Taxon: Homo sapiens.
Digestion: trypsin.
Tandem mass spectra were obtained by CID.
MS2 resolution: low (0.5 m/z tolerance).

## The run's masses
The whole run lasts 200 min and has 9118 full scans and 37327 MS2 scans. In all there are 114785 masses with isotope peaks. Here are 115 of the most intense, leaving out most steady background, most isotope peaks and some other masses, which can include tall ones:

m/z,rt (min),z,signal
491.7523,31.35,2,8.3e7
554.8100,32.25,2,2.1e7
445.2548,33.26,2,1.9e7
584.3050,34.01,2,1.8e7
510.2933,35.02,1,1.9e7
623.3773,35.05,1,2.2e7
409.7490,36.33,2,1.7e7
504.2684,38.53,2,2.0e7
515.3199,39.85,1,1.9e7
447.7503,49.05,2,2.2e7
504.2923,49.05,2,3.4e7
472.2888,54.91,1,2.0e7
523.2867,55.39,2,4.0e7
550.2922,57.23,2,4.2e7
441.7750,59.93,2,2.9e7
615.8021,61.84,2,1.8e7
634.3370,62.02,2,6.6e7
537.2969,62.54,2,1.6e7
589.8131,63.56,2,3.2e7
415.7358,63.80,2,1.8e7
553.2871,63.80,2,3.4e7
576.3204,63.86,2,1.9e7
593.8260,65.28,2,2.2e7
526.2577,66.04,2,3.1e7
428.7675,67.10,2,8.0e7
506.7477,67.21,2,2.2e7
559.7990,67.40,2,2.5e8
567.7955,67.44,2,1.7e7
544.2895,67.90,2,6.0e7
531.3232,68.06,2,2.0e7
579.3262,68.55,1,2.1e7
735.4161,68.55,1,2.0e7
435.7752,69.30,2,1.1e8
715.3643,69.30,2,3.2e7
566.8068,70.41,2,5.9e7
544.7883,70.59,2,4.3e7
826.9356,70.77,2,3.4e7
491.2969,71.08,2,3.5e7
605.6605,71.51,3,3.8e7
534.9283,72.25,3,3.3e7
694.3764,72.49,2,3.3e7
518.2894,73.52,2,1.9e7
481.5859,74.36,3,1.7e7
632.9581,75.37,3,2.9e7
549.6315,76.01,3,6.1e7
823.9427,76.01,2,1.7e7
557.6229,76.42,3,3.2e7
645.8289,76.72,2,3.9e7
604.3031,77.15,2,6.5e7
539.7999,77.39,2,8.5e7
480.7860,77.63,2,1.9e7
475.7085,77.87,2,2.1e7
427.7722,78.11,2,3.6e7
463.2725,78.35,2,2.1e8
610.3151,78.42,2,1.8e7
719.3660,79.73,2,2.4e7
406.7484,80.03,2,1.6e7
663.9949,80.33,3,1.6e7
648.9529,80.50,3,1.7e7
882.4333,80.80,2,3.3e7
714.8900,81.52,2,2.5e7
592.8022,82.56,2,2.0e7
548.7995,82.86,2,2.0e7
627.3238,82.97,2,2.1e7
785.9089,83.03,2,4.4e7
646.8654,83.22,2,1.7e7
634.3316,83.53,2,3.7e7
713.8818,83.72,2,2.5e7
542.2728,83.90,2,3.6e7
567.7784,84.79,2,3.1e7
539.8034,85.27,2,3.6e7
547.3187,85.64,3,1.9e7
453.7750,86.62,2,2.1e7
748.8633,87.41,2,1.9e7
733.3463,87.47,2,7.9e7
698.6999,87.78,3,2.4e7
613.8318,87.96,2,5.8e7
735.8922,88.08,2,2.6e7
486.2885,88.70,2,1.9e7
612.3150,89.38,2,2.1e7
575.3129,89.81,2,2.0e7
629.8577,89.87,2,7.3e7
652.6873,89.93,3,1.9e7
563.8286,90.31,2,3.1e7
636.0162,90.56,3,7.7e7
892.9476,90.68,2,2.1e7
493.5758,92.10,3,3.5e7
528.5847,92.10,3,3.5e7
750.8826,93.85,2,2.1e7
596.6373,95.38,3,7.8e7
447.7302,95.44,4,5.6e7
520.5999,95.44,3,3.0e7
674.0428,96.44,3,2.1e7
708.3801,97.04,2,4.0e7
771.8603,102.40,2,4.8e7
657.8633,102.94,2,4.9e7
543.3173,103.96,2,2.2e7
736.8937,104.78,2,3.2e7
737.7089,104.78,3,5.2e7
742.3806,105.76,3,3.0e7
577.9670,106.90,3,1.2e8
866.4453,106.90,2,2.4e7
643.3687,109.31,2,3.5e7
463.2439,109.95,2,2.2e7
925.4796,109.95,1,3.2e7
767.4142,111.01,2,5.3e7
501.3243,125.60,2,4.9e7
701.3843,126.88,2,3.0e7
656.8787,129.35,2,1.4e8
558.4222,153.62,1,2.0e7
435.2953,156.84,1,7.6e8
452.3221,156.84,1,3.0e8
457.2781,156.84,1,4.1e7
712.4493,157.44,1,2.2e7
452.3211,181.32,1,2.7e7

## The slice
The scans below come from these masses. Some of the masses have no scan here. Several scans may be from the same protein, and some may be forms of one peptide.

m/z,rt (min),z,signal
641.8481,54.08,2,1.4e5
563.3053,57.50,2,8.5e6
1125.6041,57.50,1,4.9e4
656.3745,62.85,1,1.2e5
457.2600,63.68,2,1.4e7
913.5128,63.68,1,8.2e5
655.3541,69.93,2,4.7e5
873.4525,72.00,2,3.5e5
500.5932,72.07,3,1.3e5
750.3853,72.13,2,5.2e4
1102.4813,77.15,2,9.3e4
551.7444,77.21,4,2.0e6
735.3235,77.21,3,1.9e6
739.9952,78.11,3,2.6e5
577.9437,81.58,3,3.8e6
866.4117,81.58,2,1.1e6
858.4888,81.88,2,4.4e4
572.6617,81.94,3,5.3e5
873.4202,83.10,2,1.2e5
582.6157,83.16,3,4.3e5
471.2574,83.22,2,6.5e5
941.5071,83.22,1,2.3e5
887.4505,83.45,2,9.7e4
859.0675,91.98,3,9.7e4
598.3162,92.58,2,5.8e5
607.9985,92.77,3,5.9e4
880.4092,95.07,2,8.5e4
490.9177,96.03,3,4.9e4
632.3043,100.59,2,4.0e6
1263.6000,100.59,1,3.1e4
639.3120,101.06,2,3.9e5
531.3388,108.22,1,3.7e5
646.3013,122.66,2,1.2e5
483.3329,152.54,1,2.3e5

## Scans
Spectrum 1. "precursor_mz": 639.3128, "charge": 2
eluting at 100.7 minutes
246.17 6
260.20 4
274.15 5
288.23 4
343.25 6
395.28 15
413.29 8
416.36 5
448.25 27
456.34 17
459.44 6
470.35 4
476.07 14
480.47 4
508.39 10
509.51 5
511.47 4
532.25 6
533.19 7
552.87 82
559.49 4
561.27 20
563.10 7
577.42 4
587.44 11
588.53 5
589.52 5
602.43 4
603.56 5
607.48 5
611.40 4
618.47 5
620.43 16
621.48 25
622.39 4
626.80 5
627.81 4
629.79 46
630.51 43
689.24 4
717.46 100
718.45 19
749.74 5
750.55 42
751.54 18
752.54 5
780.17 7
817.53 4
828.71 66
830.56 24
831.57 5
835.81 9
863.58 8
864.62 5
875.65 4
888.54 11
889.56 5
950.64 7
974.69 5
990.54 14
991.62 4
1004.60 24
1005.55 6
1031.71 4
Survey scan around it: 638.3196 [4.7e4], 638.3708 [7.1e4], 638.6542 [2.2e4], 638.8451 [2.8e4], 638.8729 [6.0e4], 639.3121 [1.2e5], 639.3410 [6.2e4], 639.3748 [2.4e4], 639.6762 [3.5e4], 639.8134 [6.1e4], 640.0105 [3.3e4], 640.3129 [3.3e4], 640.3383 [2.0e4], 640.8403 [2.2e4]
Putative peptide: C[+71.0371]LC[+57.0215]LPGFSGPR
Estimated confidence: medium
Source protein: Basement membrane-specific heparan sulfate proteoglycan core protein (HSPG2, P98160), if the peptide is right
Ion assignments:
260.20  a2
288.23  b2
416.36  y4
448.25  b3
561.27  b4
602.43  y6-H2O
620.43  y6
630.51  p-H2O++
717.46  y7
718.45  y7 M+1
830.56  y8
831.57  y8 M+1
990.54  y9
991.62  y9 M+1

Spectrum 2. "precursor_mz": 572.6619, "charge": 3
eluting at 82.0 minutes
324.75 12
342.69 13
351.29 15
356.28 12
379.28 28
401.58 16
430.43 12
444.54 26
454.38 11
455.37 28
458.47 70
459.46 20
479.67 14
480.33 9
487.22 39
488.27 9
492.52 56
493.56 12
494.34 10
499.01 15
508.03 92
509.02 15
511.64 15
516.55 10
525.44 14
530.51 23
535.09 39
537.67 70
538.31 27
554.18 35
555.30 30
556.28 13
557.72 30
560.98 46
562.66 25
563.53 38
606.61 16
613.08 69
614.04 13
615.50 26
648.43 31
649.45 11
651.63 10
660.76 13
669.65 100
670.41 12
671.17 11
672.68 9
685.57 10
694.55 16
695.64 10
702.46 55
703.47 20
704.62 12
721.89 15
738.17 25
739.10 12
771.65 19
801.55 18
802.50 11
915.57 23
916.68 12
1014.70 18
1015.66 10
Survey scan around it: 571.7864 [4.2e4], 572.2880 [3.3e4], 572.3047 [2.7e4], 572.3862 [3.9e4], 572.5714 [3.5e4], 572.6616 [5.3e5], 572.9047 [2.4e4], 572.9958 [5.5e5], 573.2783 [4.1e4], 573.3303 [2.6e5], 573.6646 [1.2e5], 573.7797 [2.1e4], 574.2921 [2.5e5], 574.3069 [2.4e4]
Putative peptide: [+27.9949]-VGGHLRPGIVQSGGVVR
Estimated confidence: fairly high
Source protein: Basement membrane-specific heparan sulfate proteoglycan core protein (HSPG2, P98160)
Ion assignments:
324.75  b6++
351.29  a4
356.28  y3-NH3
379.28  b4
430.43  y4
458.47  b9++
487.22  y5
488.27  y5 M+1
492.52  y14+++
499.01  b10-H2O++
508.03  b10++
535.09  y11++
613.08  y12++
615.50  b12++
648.43  b6
649.45  b6 M+1
669.65  y13++
672.68  b14++
702.46  y7
703.47  y7 M+1
721.89  b15++
738.17  y14++
771.65  b16++
801.55  y8
915.57  b9
916.68  b9 M+1
1014.70  b10
1015.66  b10 M+1

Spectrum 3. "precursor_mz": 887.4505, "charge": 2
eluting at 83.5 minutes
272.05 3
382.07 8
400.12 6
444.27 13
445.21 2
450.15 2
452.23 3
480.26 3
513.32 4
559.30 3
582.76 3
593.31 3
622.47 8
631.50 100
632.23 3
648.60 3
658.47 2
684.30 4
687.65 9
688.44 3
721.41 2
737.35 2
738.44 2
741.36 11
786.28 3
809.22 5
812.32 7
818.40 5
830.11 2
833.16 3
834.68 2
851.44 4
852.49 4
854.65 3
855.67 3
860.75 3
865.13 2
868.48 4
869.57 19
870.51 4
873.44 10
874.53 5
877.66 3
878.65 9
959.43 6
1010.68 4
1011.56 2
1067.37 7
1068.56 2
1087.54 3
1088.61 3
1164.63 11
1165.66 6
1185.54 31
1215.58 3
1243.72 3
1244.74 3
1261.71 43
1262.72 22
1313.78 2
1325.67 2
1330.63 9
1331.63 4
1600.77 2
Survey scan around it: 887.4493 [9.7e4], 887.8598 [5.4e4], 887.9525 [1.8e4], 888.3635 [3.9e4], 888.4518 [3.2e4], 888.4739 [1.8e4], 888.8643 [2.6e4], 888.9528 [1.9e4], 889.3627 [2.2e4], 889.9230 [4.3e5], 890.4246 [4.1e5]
Putative peptide: [+27.9949]-EGGQLPPGHSVQDGVLR
Estimated confidence: fairly high
Source protein: Basement membrane-specific heparan sulfate proteoglycan core protein (HSPG2, P98160)
Ion assignments:
272.05  b3
382.07  b4-H2O
400.12  b4
444.27  y4
445.21  y4 M+1
513.32  b5
559.30  y5
582.76  y11++
593.31  b6-NH3
622.47  y12-H2O++
631.50  y12++
687.65  y13++
873.44  y8
874.53  y8 M+1
878.65  p-H2O++
1010.68  y9
1011.56  y9 M+1
1087.54  b11
1164.63  y11
1165.66  y11 M+1
1215.58  b12
1243.72  y12-H2O
1244.74  y12-H2O M+1
1261.71  y12
1262.72  y12 M+1
1330.63  b13
1331.63  b13 M+1

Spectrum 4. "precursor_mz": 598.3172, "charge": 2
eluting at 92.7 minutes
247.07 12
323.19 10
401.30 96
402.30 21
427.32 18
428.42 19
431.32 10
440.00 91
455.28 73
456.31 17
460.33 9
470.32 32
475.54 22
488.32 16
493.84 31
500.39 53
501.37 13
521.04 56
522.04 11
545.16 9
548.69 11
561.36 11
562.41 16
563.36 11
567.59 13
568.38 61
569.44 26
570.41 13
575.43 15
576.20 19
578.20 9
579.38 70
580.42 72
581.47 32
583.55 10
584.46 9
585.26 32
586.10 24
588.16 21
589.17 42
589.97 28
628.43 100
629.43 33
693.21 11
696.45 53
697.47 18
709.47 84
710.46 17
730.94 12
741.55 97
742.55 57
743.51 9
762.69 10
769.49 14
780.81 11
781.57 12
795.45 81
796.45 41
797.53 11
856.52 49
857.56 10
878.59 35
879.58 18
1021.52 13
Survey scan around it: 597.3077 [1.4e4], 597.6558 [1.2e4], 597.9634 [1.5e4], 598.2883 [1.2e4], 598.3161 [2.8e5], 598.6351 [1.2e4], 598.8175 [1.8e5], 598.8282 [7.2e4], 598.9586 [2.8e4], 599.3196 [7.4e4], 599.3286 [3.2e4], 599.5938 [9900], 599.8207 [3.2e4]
Putative peptide: [+27.9949]-AFAHLQVPER
Estimated confidence: medium
Source protein: Basement membrane-specific heparan sulfate proteoglycan core protein (HSPG2, P98160), if the peptide is right
Ion assignments:
247.07  b2
401.30  y3
402.30  y3 M+1
427.32  a4
440.00  y7++
455.28  b4
456.31  b4 M+1
475.54  y8++
500.39  y4
501.37  y4 M+1
568.38  b5
569.44  b5 M+1
589.17  p-H2O++
628.43  y5
629.43  y5 M+1
696.45  b6
697.47  b6 M+1
741.55  y6
742.55  y6 M+1
795.45  b7
796.45  b7 M+1
878.59  y7
879.58  y7 M+1
1021.52  b9

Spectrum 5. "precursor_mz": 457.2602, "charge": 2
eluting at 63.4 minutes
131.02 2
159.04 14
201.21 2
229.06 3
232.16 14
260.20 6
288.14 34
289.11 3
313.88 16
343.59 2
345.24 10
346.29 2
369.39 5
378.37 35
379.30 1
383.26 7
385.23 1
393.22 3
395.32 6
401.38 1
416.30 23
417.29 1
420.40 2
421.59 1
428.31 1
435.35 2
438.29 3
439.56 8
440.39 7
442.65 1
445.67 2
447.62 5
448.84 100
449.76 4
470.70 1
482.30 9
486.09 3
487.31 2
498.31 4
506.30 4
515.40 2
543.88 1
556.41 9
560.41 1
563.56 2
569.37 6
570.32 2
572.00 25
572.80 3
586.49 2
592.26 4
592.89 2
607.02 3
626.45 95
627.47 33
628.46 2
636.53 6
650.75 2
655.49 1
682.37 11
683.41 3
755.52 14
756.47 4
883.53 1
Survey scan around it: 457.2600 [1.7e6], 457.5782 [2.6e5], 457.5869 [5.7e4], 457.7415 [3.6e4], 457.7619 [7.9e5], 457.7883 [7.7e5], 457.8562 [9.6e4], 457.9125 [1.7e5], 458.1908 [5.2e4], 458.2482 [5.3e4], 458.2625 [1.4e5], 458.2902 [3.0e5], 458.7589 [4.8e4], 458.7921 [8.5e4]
Putative peptide: SAEPLALGR
Estimated confidence: high
Source protein: Basement membrane-specific heparan sulfate proteoglycan core protein (HSPG2, P98160)
Ion assignments:
159.04  b2
232.16  y2
260.20  a3
288.14  b3
313.88  y6++
345.24  y3
378.37  y7++
385.23  b4
416.30  y4
417.29  y4 M+1
498.31  b5
569.37  b6
570.32  b6 M+1
626.45  y6
627.47  y6 M+1
682.37  b7
683.41  b7 M+1
755.52  y7
756.47  y7 M+1

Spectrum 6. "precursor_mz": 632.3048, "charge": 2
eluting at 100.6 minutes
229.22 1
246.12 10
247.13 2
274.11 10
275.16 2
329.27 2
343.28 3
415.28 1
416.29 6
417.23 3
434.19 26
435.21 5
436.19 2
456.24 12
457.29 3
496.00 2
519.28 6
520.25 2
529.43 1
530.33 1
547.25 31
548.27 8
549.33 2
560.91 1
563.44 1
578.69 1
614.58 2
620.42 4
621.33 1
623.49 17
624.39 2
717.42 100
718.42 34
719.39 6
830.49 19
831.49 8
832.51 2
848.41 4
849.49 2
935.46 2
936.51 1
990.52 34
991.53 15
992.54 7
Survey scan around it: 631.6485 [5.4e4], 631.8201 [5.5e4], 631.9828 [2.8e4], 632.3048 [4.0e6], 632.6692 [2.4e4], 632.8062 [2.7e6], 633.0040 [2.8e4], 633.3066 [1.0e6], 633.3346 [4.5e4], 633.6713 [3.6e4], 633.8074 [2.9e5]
Putative peptide: C[+57.0215]LC[+57.0215]LPGFSGPR
Estimated confidence: high
Source protein: Basement membrane-specific heparan sulfate proteoglycan core protein (HSPG2, P98160)
Ion assignments:
246.12  a2
274.11  b2
329.27  y3
416.29  y4
434.19  b3
435.21  b3 M+1
519.28  a4
547.25  b4
548.27  b4 M+1
620.42  y6
621.33  y6 M+1
623.49  p-H2O++
717.42  y7
718.42  y7 M+1
830.49  y8
831.49  y8 M+1
848.41  b7
849.49  b7 M+1
935.46  b8
936.51  b8 M+1
990.52  y9
991.53  y9 M+1

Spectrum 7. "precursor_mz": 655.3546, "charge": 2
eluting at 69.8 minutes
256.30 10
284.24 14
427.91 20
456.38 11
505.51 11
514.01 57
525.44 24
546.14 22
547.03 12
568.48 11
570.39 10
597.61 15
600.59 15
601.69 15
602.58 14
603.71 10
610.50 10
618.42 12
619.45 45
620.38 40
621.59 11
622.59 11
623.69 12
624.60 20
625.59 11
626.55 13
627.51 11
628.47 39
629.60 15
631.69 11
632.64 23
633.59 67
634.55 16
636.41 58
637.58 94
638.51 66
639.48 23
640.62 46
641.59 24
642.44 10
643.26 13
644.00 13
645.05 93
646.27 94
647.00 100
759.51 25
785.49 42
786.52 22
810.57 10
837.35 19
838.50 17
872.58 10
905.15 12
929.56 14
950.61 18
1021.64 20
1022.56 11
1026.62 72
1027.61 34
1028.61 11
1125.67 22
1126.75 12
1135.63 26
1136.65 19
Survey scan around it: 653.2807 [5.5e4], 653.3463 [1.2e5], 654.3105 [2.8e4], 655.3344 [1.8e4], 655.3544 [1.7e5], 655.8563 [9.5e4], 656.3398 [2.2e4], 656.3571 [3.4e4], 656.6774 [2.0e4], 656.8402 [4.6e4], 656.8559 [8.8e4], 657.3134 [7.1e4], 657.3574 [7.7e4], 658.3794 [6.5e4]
Putative peptide: [+27.9949]-RVPGSPTNLANR
Estimated confidence: medium
Source protein: Basement membrane-specific heparan sulfate proteoglycan core protein (HSPG2, P98160), if the peptide is right
Ion assignments:
256.30  a2
284.24  b2
514.01  y10++
525.44  b5
570.39  y5-NH3
646.27  p-H2O++
785.49  y7
786.52  y7 M+1
837.35  b8
872.58  y8
929.56  y9
950.61  b9
1021.64  b10
1022.56  b10 M+1
1026.62  y10
1027.61  y10 M+1
1125.67  y11
1126.75  y11 M+1
1135.63  b11
1136.65  b11 M+1

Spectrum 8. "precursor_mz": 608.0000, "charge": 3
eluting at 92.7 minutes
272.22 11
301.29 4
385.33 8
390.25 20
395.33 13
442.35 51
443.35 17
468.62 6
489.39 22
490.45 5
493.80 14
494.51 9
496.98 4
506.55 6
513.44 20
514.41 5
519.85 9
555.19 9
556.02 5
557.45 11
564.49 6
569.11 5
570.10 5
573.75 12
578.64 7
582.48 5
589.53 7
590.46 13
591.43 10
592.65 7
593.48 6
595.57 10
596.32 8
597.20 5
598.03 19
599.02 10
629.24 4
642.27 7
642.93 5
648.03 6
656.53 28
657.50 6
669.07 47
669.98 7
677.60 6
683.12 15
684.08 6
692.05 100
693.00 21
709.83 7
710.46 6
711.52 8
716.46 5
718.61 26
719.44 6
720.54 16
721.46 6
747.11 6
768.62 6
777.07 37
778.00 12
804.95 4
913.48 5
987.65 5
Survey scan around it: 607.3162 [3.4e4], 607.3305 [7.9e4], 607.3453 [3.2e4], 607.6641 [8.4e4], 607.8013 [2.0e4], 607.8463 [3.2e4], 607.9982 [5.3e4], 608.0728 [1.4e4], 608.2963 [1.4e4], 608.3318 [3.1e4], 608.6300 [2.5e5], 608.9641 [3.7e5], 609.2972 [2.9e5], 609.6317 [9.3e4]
Putative peptide: not identified

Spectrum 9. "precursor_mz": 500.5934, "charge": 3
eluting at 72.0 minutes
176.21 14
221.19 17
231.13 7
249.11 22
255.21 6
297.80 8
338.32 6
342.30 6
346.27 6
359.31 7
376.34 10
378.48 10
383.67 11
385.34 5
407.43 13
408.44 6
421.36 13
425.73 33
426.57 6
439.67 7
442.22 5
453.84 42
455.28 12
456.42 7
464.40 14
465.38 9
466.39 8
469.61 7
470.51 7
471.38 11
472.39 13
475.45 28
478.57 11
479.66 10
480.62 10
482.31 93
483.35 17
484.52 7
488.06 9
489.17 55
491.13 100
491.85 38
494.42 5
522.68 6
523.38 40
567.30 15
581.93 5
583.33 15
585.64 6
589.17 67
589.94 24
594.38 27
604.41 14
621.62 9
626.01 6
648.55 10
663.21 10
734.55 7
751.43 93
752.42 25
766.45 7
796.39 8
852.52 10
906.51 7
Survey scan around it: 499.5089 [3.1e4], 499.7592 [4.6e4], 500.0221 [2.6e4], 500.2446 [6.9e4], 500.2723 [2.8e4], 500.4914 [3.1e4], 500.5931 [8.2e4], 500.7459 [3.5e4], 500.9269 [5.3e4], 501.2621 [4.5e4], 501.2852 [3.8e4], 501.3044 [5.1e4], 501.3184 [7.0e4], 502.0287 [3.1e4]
Putative peptide: IAHVELAD[+57.0215]AGQYR
Estimated confidence: fairly high
Source protein: Basement membrane-specific heparan sulfate proteoglycan core protein (HSPG2, P98160)
Ion assignments:
297.80  y5++
338.32  y2
383.67  y6++
421.36  b4
453.84  b8++
489.17  b9++
523.38  y4
581.93  b11++
594.38  y5
734.55  b7
766.45  y6
906.51  b8

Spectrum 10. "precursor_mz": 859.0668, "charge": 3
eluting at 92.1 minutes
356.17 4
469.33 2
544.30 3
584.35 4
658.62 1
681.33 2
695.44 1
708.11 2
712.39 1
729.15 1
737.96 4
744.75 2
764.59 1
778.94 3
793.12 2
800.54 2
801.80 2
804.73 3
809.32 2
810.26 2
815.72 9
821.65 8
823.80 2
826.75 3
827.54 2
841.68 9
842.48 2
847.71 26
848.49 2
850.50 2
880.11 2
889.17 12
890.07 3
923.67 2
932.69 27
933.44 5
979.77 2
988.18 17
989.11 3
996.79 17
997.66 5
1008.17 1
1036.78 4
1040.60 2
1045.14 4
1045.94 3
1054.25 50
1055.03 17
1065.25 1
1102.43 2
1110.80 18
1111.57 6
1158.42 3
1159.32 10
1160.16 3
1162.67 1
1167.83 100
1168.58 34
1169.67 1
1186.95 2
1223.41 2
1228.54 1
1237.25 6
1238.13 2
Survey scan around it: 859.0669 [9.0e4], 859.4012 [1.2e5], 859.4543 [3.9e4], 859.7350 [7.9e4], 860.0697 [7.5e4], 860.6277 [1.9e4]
Putative peptide: unknown

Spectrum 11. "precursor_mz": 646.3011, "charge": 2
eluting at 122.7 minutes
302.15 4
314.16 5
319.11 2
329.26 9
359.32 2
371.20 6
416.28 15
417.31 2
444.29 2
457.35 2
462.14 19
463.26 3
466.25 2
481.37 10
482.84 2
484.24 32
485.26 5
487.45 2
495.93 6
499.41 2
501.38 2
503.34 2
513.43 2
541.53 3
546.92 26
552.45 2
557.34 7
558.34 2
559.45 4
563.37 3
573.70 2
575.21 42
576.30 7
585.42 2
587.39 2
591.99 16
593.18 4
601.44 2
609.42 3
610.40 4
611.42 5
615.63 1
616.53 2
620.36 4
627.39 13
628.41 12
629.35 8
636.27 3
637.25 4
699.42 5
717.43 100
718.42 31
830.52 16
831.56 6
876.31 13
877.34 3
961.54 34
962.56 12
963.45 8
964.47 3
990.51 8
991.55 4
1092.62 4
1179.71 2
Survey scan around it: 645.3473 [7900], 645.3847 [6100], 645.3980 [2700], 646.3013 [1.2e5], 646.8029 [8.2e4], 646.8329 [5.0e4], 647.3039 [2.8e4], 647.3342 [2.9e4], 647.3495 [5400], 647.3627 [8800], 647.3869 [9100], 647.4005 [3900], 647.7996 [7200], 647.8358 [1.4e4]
Compared with scan 6, the neutral mass is about 27.99 Da heavier. Shared peaks include scan 6's y3, y4, y6, y7, y8 and y9. Shifted by that mass: that scan's b2 to 302.15, b3 to 462.14, b4 to 575.21, b7 to 876.31, b8 to 963.45.
Putative peptide: [+27.9949]-C[+57.0215]LC[+57.0215]LPGFSGPR
Estimated confidence: fairly high
Source protein: Basement membrane-specific heparan sulfate proteoglycan core protein (HSPG2, P98160)
Ion assignments:
302.15  b2
329.26  y3
416.28  y4
417.31  y4 M+1
462.14  b3
463.26  b3 M+1
495.93  y9++
552.45  y10++
557.34  b4-H2O
558.34  b4-H2O M+1
563.37  y5
575.21  b4
576.30  b4 M+1
620.36  y6
699.42  y7-H2O
717.43  y7
718.42  y7 M+1
830.52  y8
831.56  y8 M+1
876.31  b7
877.34  b7 M+1
963.45  b8
964.47  b8 M+1
990.51  y9
991.55  y9 M+1

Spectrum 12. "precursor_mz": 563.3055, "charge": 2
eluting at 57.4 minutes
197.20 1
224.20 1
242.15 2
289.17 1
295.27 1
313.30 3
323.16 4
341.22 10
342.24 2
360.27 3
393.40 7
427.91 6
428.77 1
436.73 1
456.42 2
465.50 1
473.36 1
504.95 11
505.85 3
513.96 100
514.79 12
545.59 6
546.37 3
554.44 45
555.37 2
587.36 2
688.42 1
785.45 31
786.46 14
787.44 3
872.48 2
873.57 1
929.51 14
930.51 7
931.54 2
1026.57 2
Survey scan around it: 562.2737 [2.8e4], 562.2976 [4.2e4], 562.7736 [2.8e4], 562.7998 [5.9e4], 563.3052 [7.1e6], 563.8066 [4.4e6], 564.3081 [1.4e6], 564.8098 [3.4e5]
Putative peptide: VPGSPTNLANR
Estimated confidence: high
Source protein: Basement membrane-specific heparan sulfate proteoglycan core protein (HSPG2, P98160)
Ion assignments:
197.20  b2
289.17  y2
313.30  a4
323.16  b4-H2O
341.22  b4
360.27  y3
393.40  y7++
427.91  y8-H2O++
504.95  y10-H2O++
513.96  y10++
554.44  p-H2O++
785.45  y7
786.46  y7 M+1
929.51  y9
930.51  y9 M+1

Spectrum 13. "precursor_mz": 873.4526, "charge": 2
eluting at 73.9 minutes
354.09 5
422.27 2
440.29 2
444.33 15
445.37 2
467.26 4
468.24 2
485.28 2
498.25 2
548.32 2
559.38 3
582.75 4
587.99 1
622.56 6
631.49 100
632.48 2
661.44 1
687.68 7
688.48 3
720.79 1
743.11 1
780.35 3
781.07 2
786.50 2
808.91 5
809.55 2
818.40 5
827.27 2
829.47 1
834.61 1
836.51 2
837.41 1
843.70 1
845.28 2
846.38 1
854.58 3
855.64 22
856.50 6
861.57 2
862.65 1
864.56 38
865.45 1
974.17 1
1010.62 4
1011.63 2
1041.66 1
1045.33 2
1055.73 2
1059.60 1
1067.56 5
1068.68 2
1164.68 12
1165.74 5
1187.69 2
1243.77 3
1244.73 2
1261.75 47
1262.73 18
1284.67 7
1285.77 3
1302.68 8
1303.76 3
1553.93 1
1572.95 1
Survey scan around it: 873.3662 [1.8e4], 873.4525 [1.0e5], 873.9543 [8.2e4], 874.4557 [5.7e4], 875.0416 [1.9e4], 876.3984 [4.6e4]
Relative to scan 3, this peptide measures about 28.00 Da lighter. Recurring here: that scan's y4, y5, y9, y11, y12 and y12++. Moved by the same mass: that scan's b5 to 485.28, b11 to 1059.60, b12 to 1187.69, b13 to 1302.68.
Putative peptide: EGGQLPPGHSVQDGVLR
Estimated confidence: high
Source protein: Basement membrane-specific heparan sulfate proteoglycan core protein (HSPG2, P98160)
Ion assignments:
354.09  b4-H2O
444.33  y4
445.37  y4 M+1
467.26  b5-H2O
485.28  b5
559.38  y5
622.56  y12-H2O++
631.49  y12++
786.50  y7
808.91  y16++
855.64  y8-H2O or b9-H2O
864.56  p-H2O++
1010.62  y9
1011.63  y9 M+1
1059.60  b11
1067.56  y10
1068.68  y10 M+1
1164.68  y11
1165.74  y11 M+1
1187.69  b12
1243.77  y12-H2O
1261.75  y12
1262.73  y12 M+1
1284.67  b13-H2O
1302.68  b13
1303.76  b13 M+1

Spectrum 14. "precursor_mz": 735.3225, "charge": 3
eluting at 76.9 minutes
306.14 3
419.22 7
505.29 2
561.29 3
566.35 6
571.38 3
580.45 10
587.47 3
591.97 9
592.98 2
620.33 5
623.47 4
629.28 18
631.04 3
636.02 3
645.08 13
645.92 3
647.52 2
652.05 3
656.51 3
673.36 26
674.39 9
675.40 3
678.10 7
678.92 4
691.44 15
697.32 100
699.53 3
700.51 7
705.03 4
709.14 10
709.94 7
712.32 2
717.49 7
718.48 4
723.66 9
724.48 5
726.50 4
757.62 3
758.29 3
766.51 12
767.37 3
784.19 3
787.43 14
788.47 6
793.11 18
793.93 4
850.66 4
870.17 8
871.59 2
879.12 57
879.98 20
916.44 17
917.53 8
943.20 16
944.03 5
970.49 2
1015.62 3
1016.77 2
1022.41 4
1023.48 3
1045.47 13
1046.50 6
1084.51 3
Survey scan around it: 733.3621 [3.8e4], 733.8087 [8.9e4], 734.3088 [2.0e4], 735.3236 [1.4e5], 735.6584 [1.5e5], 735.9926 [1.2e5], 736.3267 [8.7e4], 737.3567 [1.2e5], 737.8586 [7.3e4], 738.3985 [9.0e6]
Putative peptide: DGFKGDLC[+57.0215]EHEENPC[+57.0215]QLR
Estimated confidence: high
Source protein: Basement membrane-specific heparan sulfate proteoglycan core protein (HSPG2, P98160)
Ion assignments:
505.29  b5
580.45  b10++
591.97  y9++
620.33  b6
629.28  y15+++
645.08  b11++
673.36  y5
674.39  y5 M+1
697.32  y17+++
709.14  b12++
766.51  b13++
787.43  y6
788.47  y6 M+1
793.11  y12++
879.12  y14++
916.44  y7
917.53  y7 M+1
943.20  y15++
1015.62  b17++
1022.41  b9
1045.47  y8
1046.50  y8 M+1

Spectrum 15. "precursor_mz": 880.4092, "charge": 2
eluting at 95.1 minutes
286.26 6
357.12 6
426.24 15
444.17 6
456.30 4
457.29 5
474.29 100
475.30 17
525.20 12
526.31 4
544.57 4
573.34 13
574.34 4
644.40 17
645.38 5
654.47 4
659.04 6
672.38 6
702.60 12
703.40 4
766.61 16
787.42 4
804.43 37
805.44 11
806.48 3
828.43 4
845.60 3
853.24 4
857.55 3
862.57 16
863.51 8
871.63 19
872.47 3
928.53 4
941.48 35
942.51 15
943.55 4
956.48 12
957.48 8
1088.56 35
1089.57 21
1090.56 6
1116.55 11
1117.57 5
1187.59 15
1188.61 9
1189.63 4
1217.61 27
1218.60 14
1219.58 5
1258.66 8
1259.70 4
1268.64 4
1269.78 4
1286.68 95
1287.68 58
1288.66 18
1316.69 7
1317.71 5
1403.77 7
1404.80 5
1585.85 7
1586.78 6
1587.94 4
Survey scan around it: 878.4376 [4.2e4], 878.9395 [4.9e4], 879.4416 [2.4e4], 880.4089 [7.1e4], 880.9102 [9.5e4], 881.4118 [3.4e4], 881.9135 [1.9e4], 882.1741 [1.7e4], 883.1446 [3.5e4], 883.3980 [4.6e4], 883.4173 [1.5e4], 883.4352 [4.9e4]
Putative peptide: [+27.9949]-SIGASVEFHC[+57.0215]AVPSDR
Estimated confidence: fairly high
Source protein: Basement membrane-specific heparan sulfate proteoglycan core protein (HSPG2, P98160)
Ion assignments:
286.26  b3
357.12  b4
426.24  b5-H2O
444.17  b5
456.30  y4-H2O
457.29  y4-NH3
474.29  y4
475.30  y4 M+1
525.20  b6-H2O
573.34  y5
574.34  y5 M+1
644.40  y6
645.38  y6 M+1
654.47  b7-H2O
659.04  y11++
672.38  b7
702.60  y12++
766.61  y14++
787.42  y7-NH3
804.43  y7
805.44  y7 M+1
871.63  p-H2O++
928.53  a9
941.48  y8
942.51  y8 M+1
956.48  b9
957.48  b9 M+1
1088.56  y9
1089.57  y9 M+1
1116.55  b10
1117.57  b10 M+1
1187.59  b11
1188.61  b11 M+1
1217.61  y10
1218.60  y10 M+1
1258.66  a12
1268.64  b12-H2O
1269.78  b12-H2O M+1
1286.68  b12
1287.68  b12 M+1
1316.69  y11
1317.71  y11 M+1
1403.77  y12
1404.80  y12 M+1
1585.85  b15
1586.78  b15 M+1

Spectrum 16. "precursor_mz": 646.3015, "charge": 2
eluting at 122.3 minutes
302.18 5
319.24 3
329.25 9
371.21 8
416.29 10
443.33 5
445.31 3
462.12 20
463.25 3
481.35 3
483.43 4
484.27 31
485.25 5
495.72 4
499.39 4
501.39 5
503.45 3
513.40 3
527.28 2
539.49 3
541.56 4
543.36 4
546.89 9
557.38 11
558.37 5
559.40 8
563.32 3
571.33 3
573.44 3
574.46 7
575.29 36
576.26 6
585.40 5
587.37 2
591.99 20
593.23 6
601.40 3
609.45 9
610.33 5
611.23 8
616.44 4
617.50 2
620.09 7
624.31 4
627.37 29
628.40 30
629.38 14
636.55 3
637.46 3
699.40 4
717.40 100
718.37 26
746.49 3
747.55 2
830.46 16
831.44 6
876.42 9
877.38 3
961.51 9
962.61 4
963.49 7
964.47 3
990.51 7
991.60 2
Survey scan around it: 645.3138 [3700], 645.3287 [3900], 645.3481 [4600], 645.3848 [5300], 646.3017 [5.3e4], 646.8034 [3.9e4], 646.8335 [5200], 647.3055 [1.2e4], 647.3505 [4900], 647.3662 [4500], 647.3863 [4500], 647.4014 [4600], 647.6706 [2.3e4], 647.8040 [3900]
The same precursor as scan 11 and at about the same time. Recurring here: that scan's b7, b8, y3, y4, y5, y7, y8 and y9.
Putative peptide: [+27.9949]-C[+57.0215]LC[+57.0215]LPGFSGPR
Estimated confidence: fairly high
Source protein: Basement membrane-specific heparan sulfate proteoglycan core protein (HSPG2, P98160)
Ion assignments:
302.18  b2
329.25  y3
416.29  y4
462.12  b3
463.25  b3 M+1
557.38  b4-H2O
558.37  b4-H2O M+1
563.32  y5
575.29  b4
576.26  b4 M+1
699.40  y7-H2O
717.40  y7
718.37  y7 M+1
830.46  y8
831.44  y8 M+1
876.42  b7
877.38  b7 M+1
963.49  b8
964.47  b8 M+1
990.51  y9
991.60  y9 M+1

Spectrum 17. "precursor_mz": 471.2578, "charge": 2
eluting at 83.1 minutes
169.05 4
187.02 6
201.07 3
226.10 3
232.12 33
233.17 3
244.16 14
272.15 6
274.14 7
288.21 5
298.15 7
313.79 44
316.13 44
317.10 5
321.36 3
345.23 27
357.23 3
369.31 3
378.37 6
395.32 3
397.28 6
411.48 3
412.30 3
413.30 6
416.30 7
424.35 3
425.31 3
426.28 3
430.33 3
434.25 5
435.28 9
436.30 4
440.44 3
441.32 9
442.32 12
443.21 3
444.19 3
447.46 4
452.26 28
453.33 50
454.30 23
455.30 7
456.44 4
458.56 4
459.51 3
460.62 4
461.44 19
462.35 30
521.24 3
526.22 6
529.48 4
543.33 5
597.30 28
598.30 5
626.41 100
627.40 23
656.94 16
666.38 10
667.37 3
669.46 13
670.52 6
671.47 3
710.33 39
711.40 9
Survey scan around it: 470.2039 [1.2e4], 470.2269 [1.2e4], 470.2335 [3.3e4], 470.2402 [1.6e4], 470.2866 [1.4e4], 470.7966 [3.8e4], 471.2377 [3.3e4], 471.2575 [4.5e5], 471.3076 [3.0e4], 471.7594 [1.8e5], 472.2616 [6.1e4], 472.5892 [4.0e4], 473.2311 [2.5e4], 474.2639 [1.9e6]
Relative to scan 5, this peptide measures about 28.00 Da heavier. Shared peaks include that scan's y2, y3, y4, y6 and y6++. Shifted by that mass: that scan's b2 to 187.02, b3 to 316.13, b5 to 526.22, b6 to 597.30, b7 to 710.33.
Putative peptide: [+27.9949]-SAEPLALGR
Estimated confidence: fairly high
Source protein: Basement membrane-specific heparan sulfate proteoglycan core protein (HSPG2, P98160)
Ion assignments:
169.05  b2-H2O
187.02  b2
232.12  y2
288.21  a3
298.15  b3-H2O
313.79  y6++
316.13  b3
345.23  y3
416.30  y4
462.35  p-H2O++
526.22  b5
597.30  b6
598.30  b6 M+1
626.41  y6
627.40  y6 M+1
710.33  b7
711.40  b7 M+1

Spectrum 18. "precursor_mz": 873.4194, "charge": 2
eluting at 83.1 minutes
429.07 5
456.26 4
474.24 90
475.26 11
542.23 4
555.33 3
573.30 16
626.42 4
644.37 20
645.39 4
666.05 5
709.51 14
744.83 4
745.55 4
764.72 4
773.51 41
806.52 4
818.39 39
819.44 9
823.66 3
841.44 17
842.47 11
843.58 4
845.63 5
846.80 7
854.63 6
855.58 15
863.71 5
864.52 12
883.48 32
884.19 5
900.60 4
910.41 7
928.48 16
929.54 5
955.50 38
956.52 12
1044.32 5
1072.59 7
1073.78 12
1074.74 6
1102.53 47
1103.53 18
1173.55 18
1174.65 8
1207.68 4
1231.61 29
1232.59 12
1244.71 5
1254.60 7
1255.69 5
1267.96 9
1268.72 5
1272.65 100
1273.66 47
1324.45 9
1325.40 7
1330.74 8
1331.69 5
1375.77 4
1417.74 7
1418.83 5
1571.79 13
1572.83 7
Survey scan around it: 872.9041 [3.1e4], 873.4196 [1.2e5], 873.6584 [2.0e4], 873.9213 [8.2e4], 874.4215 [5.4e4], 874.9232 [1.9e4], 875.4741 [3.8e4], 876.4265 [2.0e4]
Compared with scan 15, the neutral mass is about 13.98 Da lighter. Shared peaks include that scan's y4 and y5. Shifted by that mass: scan 15's b11 to 1173.55, b12 to 1272.65, b15 to 1571.79.
Putative peptide: SIGASVEFHC[+71.0371]AVPSDR
Estimated confidence: medium
Source protein: Basement membrane-specific heparan sulfate proteoglycan core protein (HSPG2, P98160), if the peptide is right
Ion assignments:
456.26  y4-H2O
474.24  y4
475.26  y4 M+1
555.33  y5-H2O
573.30  y5
644.37  y6 or b7
666.05  y11++
709.51  y12++
744.83  y13++
773.51  y14++
818.39  y7
819.44  y7 M+1
864.52  p-H2O++
910.41  b9-H2O
928.48  b9
929.54  b9 M+1
955.50  y8
956.52  y8 M+1
1102.53  y9
1103.53  y9 M+1
1173.55  b11
1174.65  b11 M+1
1231.61  y10
1232.59  y10 M+1
1244.71  a12
1254.60  b12-H2O
1255.69  b12-H2O M+1
1272.65  b12
1273.66  b12 M+1
1330.74  y11
1331.69  y11 M+1
1417.74  y12
1418.83  y12 M+1
1571.79  b15
1572.83  b15 M+1

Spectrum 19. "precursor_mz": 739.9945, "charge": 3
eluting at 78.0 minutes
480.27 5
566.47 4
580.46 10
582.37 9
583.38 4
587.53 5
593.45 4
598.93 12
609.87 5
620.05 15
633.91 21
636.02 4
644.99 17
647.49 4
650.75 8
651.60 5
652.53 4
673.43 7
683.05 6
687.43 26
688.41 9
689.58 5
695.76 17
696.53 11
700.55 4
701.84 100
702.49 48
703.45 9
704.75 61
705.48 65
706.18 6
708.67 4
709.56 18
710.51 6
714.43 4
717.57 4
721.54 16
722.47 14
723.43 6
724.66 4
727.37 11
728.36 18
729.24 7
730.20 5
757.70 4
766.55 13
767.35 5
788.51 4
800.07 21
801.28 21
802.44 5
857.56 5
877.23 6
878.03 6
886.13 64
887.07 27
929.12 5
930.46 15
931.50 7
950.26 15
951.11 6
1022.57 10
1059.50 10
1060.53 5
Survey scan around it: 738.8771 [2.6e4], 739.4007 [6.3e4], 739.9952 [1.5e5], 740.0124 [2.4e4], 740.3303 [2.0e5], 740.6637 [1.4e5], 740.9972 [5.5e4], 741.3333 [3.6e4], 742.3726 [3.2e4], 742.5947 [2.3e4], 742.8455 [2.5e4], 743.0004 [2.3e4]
Against scan 14, this peptide measures about 14.02 Da heavier. Shared peaks include that scan's b10++, b11++, b12++ and b13++. Shifted by that mass, divided by the ion's charge: scan 14's y5 to 687.43, y7 to 930.46, y8 to 1059.50, y9++ to 598.93, y12++ to 800.07.
Putative peptide: DGFKGDLC[+57.0215]EHEENPC[+71.0371]QLR
Estimated confidence: medium
Source protein: Basement membrane-specific heparan sulfate proteoglycan core protein (HSPG2, P98160), if the peptide is right
Ion assignments:
580.46  b10++
598.93  y9++
633.91  y15+++
644.99  b11++
687.43  y5
688.41  y5 M+1
701.84  y17+++
709.56  b12++
766.55  b13++
800.07  y12++
857.56  y13++
886.13  y14++
930.46  y7
931.50  y7 M+1
950.26  y15++
1022.57  b17++ or b9
1059.50  y8
1060.53  y8 M+1

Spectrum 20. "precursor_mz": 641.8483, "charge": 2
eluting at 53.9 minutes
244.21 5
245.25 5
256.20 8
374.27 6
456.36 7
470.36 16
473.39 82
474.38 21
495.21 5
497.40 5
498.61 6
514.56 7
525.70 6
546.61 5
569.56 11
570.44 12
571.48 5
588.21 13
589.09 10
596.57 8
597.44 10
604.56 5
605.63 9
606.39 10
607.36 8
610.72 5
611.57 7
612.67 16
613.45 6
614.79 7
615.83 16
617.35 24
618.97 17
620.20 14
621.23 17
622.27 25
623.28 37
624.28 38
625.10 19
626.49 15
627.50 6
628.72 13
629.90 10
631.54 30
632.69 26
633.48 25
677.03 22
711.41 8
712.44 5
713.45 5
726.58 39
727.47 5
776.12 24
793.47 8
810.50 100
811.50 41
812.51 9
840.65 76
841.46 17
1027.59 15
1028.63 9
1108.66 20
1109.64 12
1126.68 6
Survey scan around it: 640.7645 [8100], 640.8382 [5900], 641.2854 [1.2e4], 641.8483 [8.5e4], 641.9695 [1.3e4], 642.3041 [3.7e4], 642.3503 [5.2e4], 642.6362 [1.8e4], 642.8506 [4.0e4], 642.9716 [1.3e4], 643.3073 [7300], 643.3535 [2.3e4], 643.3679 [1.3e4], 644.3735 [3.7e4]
Putative peptide: RVPGSPTN[+0.9840]LANR
Estimated confidence: high
Source protein: Basement membrane-specific heparan sulfate proteoglycan core protein (HSPG2, P98160)
Ion assignments:
256.20  b2
456.36  y4-NH3
473.39  y4
474.38  y4 M+1
497.40  b5
514.56  y10++
570.44  y5-H2O
588.21  y5
793.47  b8-NH3
810.50  b8
811.50  b8 M+1
1027.59  y10
1028.63  y10 M+1
1108.66  b11
1109.64  b11 M+1
1126.68  y11

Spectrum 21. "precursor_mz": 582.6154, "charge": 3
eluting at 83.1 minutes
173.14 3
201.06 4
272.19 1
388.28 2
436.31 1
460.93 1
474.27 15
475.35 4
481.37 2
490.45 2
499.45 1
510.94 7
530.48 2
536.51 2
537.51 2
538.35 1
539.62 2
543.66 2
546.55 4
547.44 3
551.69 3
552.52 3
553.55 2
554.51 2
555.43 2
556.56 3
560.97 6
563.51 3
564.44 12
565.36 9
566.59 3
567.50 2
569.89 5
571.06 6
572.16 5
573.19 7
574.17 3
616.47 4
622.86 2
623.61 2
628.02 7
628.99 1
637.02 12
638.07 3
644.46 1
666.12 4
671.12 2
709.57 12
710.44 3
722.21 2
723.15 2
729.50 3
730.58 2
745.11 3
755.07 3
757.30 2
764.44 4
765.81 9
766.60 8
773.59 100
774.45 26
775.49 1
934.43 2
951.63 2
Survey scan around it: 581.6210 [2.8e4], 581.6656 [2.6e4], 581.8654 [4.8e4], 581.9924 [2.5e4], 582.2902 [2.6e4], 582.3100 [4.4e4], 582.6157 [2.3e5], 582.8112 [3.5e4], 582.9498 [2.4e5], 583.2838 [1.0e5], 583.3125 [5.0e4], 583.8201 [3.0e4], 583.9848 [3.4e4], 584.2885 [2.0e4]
Putative peptide: SIGASVEFHC[+71.0371]AVPSDR
Estimated confidence: medium
Source protein: Basement membrane-specific heparan sulfate proteoglycan core protein (HSPG2, P98160), if the peptide is right
Ion assignments:
173.14  a2
201.06  b2
474.27  y4
475.35  y4 M+1
573.19  y5
574.17  y5 M+1
637.02  b12++
709.57  y12++
773.59  y14++

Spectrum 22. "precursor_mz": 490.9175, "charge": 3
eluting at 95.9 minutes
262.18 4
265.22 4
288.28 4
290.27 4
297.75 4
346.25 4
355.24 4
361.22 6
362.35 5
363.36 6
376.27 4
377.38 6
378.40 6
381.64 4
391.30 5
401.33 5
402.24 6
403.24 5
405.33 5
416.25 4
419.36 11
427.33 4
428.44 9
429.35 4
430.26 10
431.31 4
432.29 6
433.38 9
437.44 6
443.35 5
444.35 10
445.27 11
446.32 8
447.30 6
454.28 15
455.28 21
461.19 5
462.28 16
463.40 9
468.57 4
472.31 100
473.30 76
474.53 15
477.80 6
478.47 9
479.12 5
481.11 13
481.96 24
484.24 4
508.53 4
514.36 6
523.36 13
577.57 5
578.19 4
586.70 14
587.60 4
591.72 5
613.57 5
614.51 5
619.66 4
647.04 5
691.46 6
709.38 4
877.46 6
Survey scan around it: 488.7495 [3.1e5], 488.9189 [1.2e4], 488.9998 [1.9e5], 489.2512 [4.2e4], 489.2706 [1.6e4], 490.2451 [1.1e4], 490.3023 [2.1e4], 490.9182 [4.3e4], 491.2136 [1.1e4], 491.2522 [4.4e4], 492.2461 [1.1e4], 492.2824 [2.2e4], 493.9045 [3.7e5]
Putative peptide: [+27.9949]-IAHVELADAGQYR
Estimated confidence: very low
Source protein: Basement membrane-specific heparan sulfate proteoglycan core protein (HSPG2, P98160), if the peptide is right
Ion assignments:
430.26  b8-H2O++
523.36  y4
578.19  b5
691.46  b6
709.38  y6
877.46  b8

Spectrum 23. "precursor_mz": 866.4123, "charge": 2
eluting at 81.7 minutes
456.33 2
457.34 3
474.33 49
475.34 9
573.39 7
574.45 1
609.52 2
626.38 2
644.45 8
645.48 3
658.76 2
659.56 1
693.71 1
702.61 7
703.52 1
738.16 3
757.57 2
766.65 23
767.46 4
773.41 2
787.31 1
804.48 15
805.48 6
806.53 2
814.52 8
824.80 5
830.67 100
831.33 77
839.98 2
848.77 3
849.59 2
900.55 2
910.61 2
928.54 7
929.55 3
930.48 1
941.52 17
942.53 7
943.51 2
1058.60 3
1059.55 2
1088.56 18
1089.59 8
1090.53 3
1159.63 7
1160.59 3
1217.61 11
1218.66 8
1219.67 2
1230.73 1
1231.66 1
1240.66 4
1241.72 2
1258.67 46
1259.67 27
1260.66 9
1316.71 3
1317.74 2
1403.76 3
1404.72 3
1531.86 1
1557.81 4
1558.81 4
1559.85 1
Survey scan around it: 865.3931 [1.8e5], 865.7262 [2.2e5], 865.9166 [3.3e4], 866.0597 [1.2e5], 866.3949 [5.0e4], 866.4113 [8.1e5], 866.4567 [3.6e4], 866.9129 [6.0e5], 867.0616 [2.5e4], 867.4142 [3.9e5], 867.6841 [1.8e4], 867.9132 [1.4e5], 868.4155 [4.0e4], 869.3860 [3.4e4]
Compared with scan 15, the neutral mass is about 27.99 Da lighter. The peaks in common include scan 15's y5, y7, y8, y10, y11, y12, y12++ and y14++. Shifted by that mass: scan 15's b9 to 928.54, b11 to 1159.63, b12 to 1258.67, b15 to 1557.81.
Putative peptide: SIGASVEFHC[+57.0215]AVPSDR
Estimated confidence: high
Source protein: Basement membrane-specific heparan sulfate proteoglycan core protein (HSPG2, P98160)
Ion assignments:
457.34  y4-NH3
474.33  y4
475.34  y4 M+1
573.39  y5
574.45  y5 M+1
702.61  y12++
738.16  y13++
757.57  y14-H2O++
766.65  y14++
804.48  y7
805.48  y7 M+1
910.61  b9-H2O
928.54  b9
929.55  b9 M+1
941.52  y8
942.53  y8 M+1
1088.56  y9 or b10
1159.63  b11
1160.59  b11 M+1
1217.61  y10
1218.66  y10 M+1
1240.66  b12-H2O
1241.72  b12-H2O M+1
1258.67  b12
1259.67  b12 M+1
1316.71  y11
1317.74  y11 M+1
1403.76  y12
1404.72  y12 M+1
1557.81  b15
1558.81  b15 M+1

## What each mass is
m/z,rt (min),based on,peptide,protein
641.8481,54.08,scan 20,RVPGSPTN[+0.9840]LANR,HSPG2
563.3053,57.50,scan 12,VPGSPTNLANR,HSPG2
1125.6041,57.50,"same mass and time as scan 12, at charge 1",VPGSPTNLANR,HSPG2
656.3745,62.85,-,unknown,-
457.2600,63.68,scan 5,SAEPLALGR,HSPG2
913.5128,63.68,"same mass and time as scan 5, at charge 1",SAEPLALGR,HSPG2
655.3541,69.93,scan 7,[+27.9949]-RVPGSPTNLANR (uncertain),"HSPG2, if the peptide is right"
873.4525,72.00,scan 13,EGGQLPPGHSVQDGVLR,HSPG2
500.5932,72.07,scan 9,IAHVELAD[+57.0215]AGQYR,HSPG2
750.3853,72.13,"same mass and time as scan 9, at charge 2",IAHVELAD[+57.0215]AGQYR,HSPG2
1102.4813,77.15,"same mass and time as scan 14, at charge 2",DGFKGDLC[+57.0215]EHEENPC[+57.0215]QLR,HSPG2
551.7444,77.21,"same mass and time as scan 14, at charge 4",DGFKGDLC[+57.0215]EHEENPC[+57.0215]QLR,HSPG2
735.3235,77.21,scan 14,DGFKGDLC[+57.0215]EHEENPC[+57.0215]QLR,HSPG2
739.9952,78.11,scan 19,DGFKGDLC[+57.0215]EHEENPC[+71.0371]QLR (uncertain),"HSPG2, if the peptide is right"
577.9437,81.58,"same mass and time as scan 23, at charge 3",SIGASVEFHC[+57.0215]AVPSDR,HSPG2
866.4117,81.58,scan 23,SIGASVEFHC[+57.0215]AVPSDR,HSPG2
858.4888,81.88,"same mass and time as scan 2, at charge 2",[+27.9949]-VGGHLRPGIVQSGGVVR,HSPG2
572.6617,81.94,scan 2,[+27.9949]-VGGHLRPGIVQSGGVVR,HSPG2
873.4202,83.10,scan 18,SIGASVEFHC[+71.0371]AVPSDR (uncertain),"HSPG2, if the peptide is right"
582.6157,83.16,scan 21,SIGASVEFHC[+71.0371]AVPSDR (uncertain),"HSPG2, if the peptide is right"
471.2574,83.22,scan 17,[+27.9949]-SAEPLALGR,HSPG2
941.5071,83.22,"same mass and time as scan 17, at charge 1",[+27.9949]-SAEPLALGR,HSPG2
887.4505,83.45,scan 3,[+27.9949]-EGGQLPPGHSVQDGVLR,HSPG2
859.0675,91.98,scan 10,unknown,-
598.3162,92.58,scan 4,[+27.9949]-AFAHLQVPER (uncertain),"HSPG2, if the peptide is right"
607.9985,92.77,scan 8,unknown,-
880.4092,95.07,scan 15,[+27.9949]-SIGASVEFHC[+57.0215]AVPSDR,HSPG2
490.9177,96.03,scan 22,[+27.9949]-IAHVELADAGQYR (only a guess),"HSPG2, if the peptide is right"
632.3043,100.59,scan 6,C[+57.0215]LC[+57.0215]LPGFSGPR,HSPG2
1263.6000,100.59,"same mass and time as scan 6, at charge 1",C[+57.0215]LC[+57.0215]LPGFSGPR,HSPG2
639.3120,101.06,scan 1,C[+71.0371]LC[+57.0215]LPGFSGPR (uncertain),"HSPG2, if the peptide is right"
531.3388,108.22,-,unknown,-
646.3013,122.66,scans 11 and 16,[+27.9949]-C[+57.0215]LC[+57.0215]LPGFSGPR,HSPG2
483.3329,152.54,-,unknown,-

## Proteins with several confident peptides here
- Scans 2, 3, 5, 6, 9, 11, 12, 13, 14, 15, 16, 17, 20 and 23: 9 peptides of Basement membrane-specific heparan sulfate proteoglycan core protein (HSPG2, P98160). These scans cover residues 3412-3427, 3436-3452, 3525-3554, 3708-3719, 4004-4012, 4133-4150 and 4164-4174 of its 4391 residues. Scans 1, 4, 7, 18, 19, 21 and 22 may belong here too.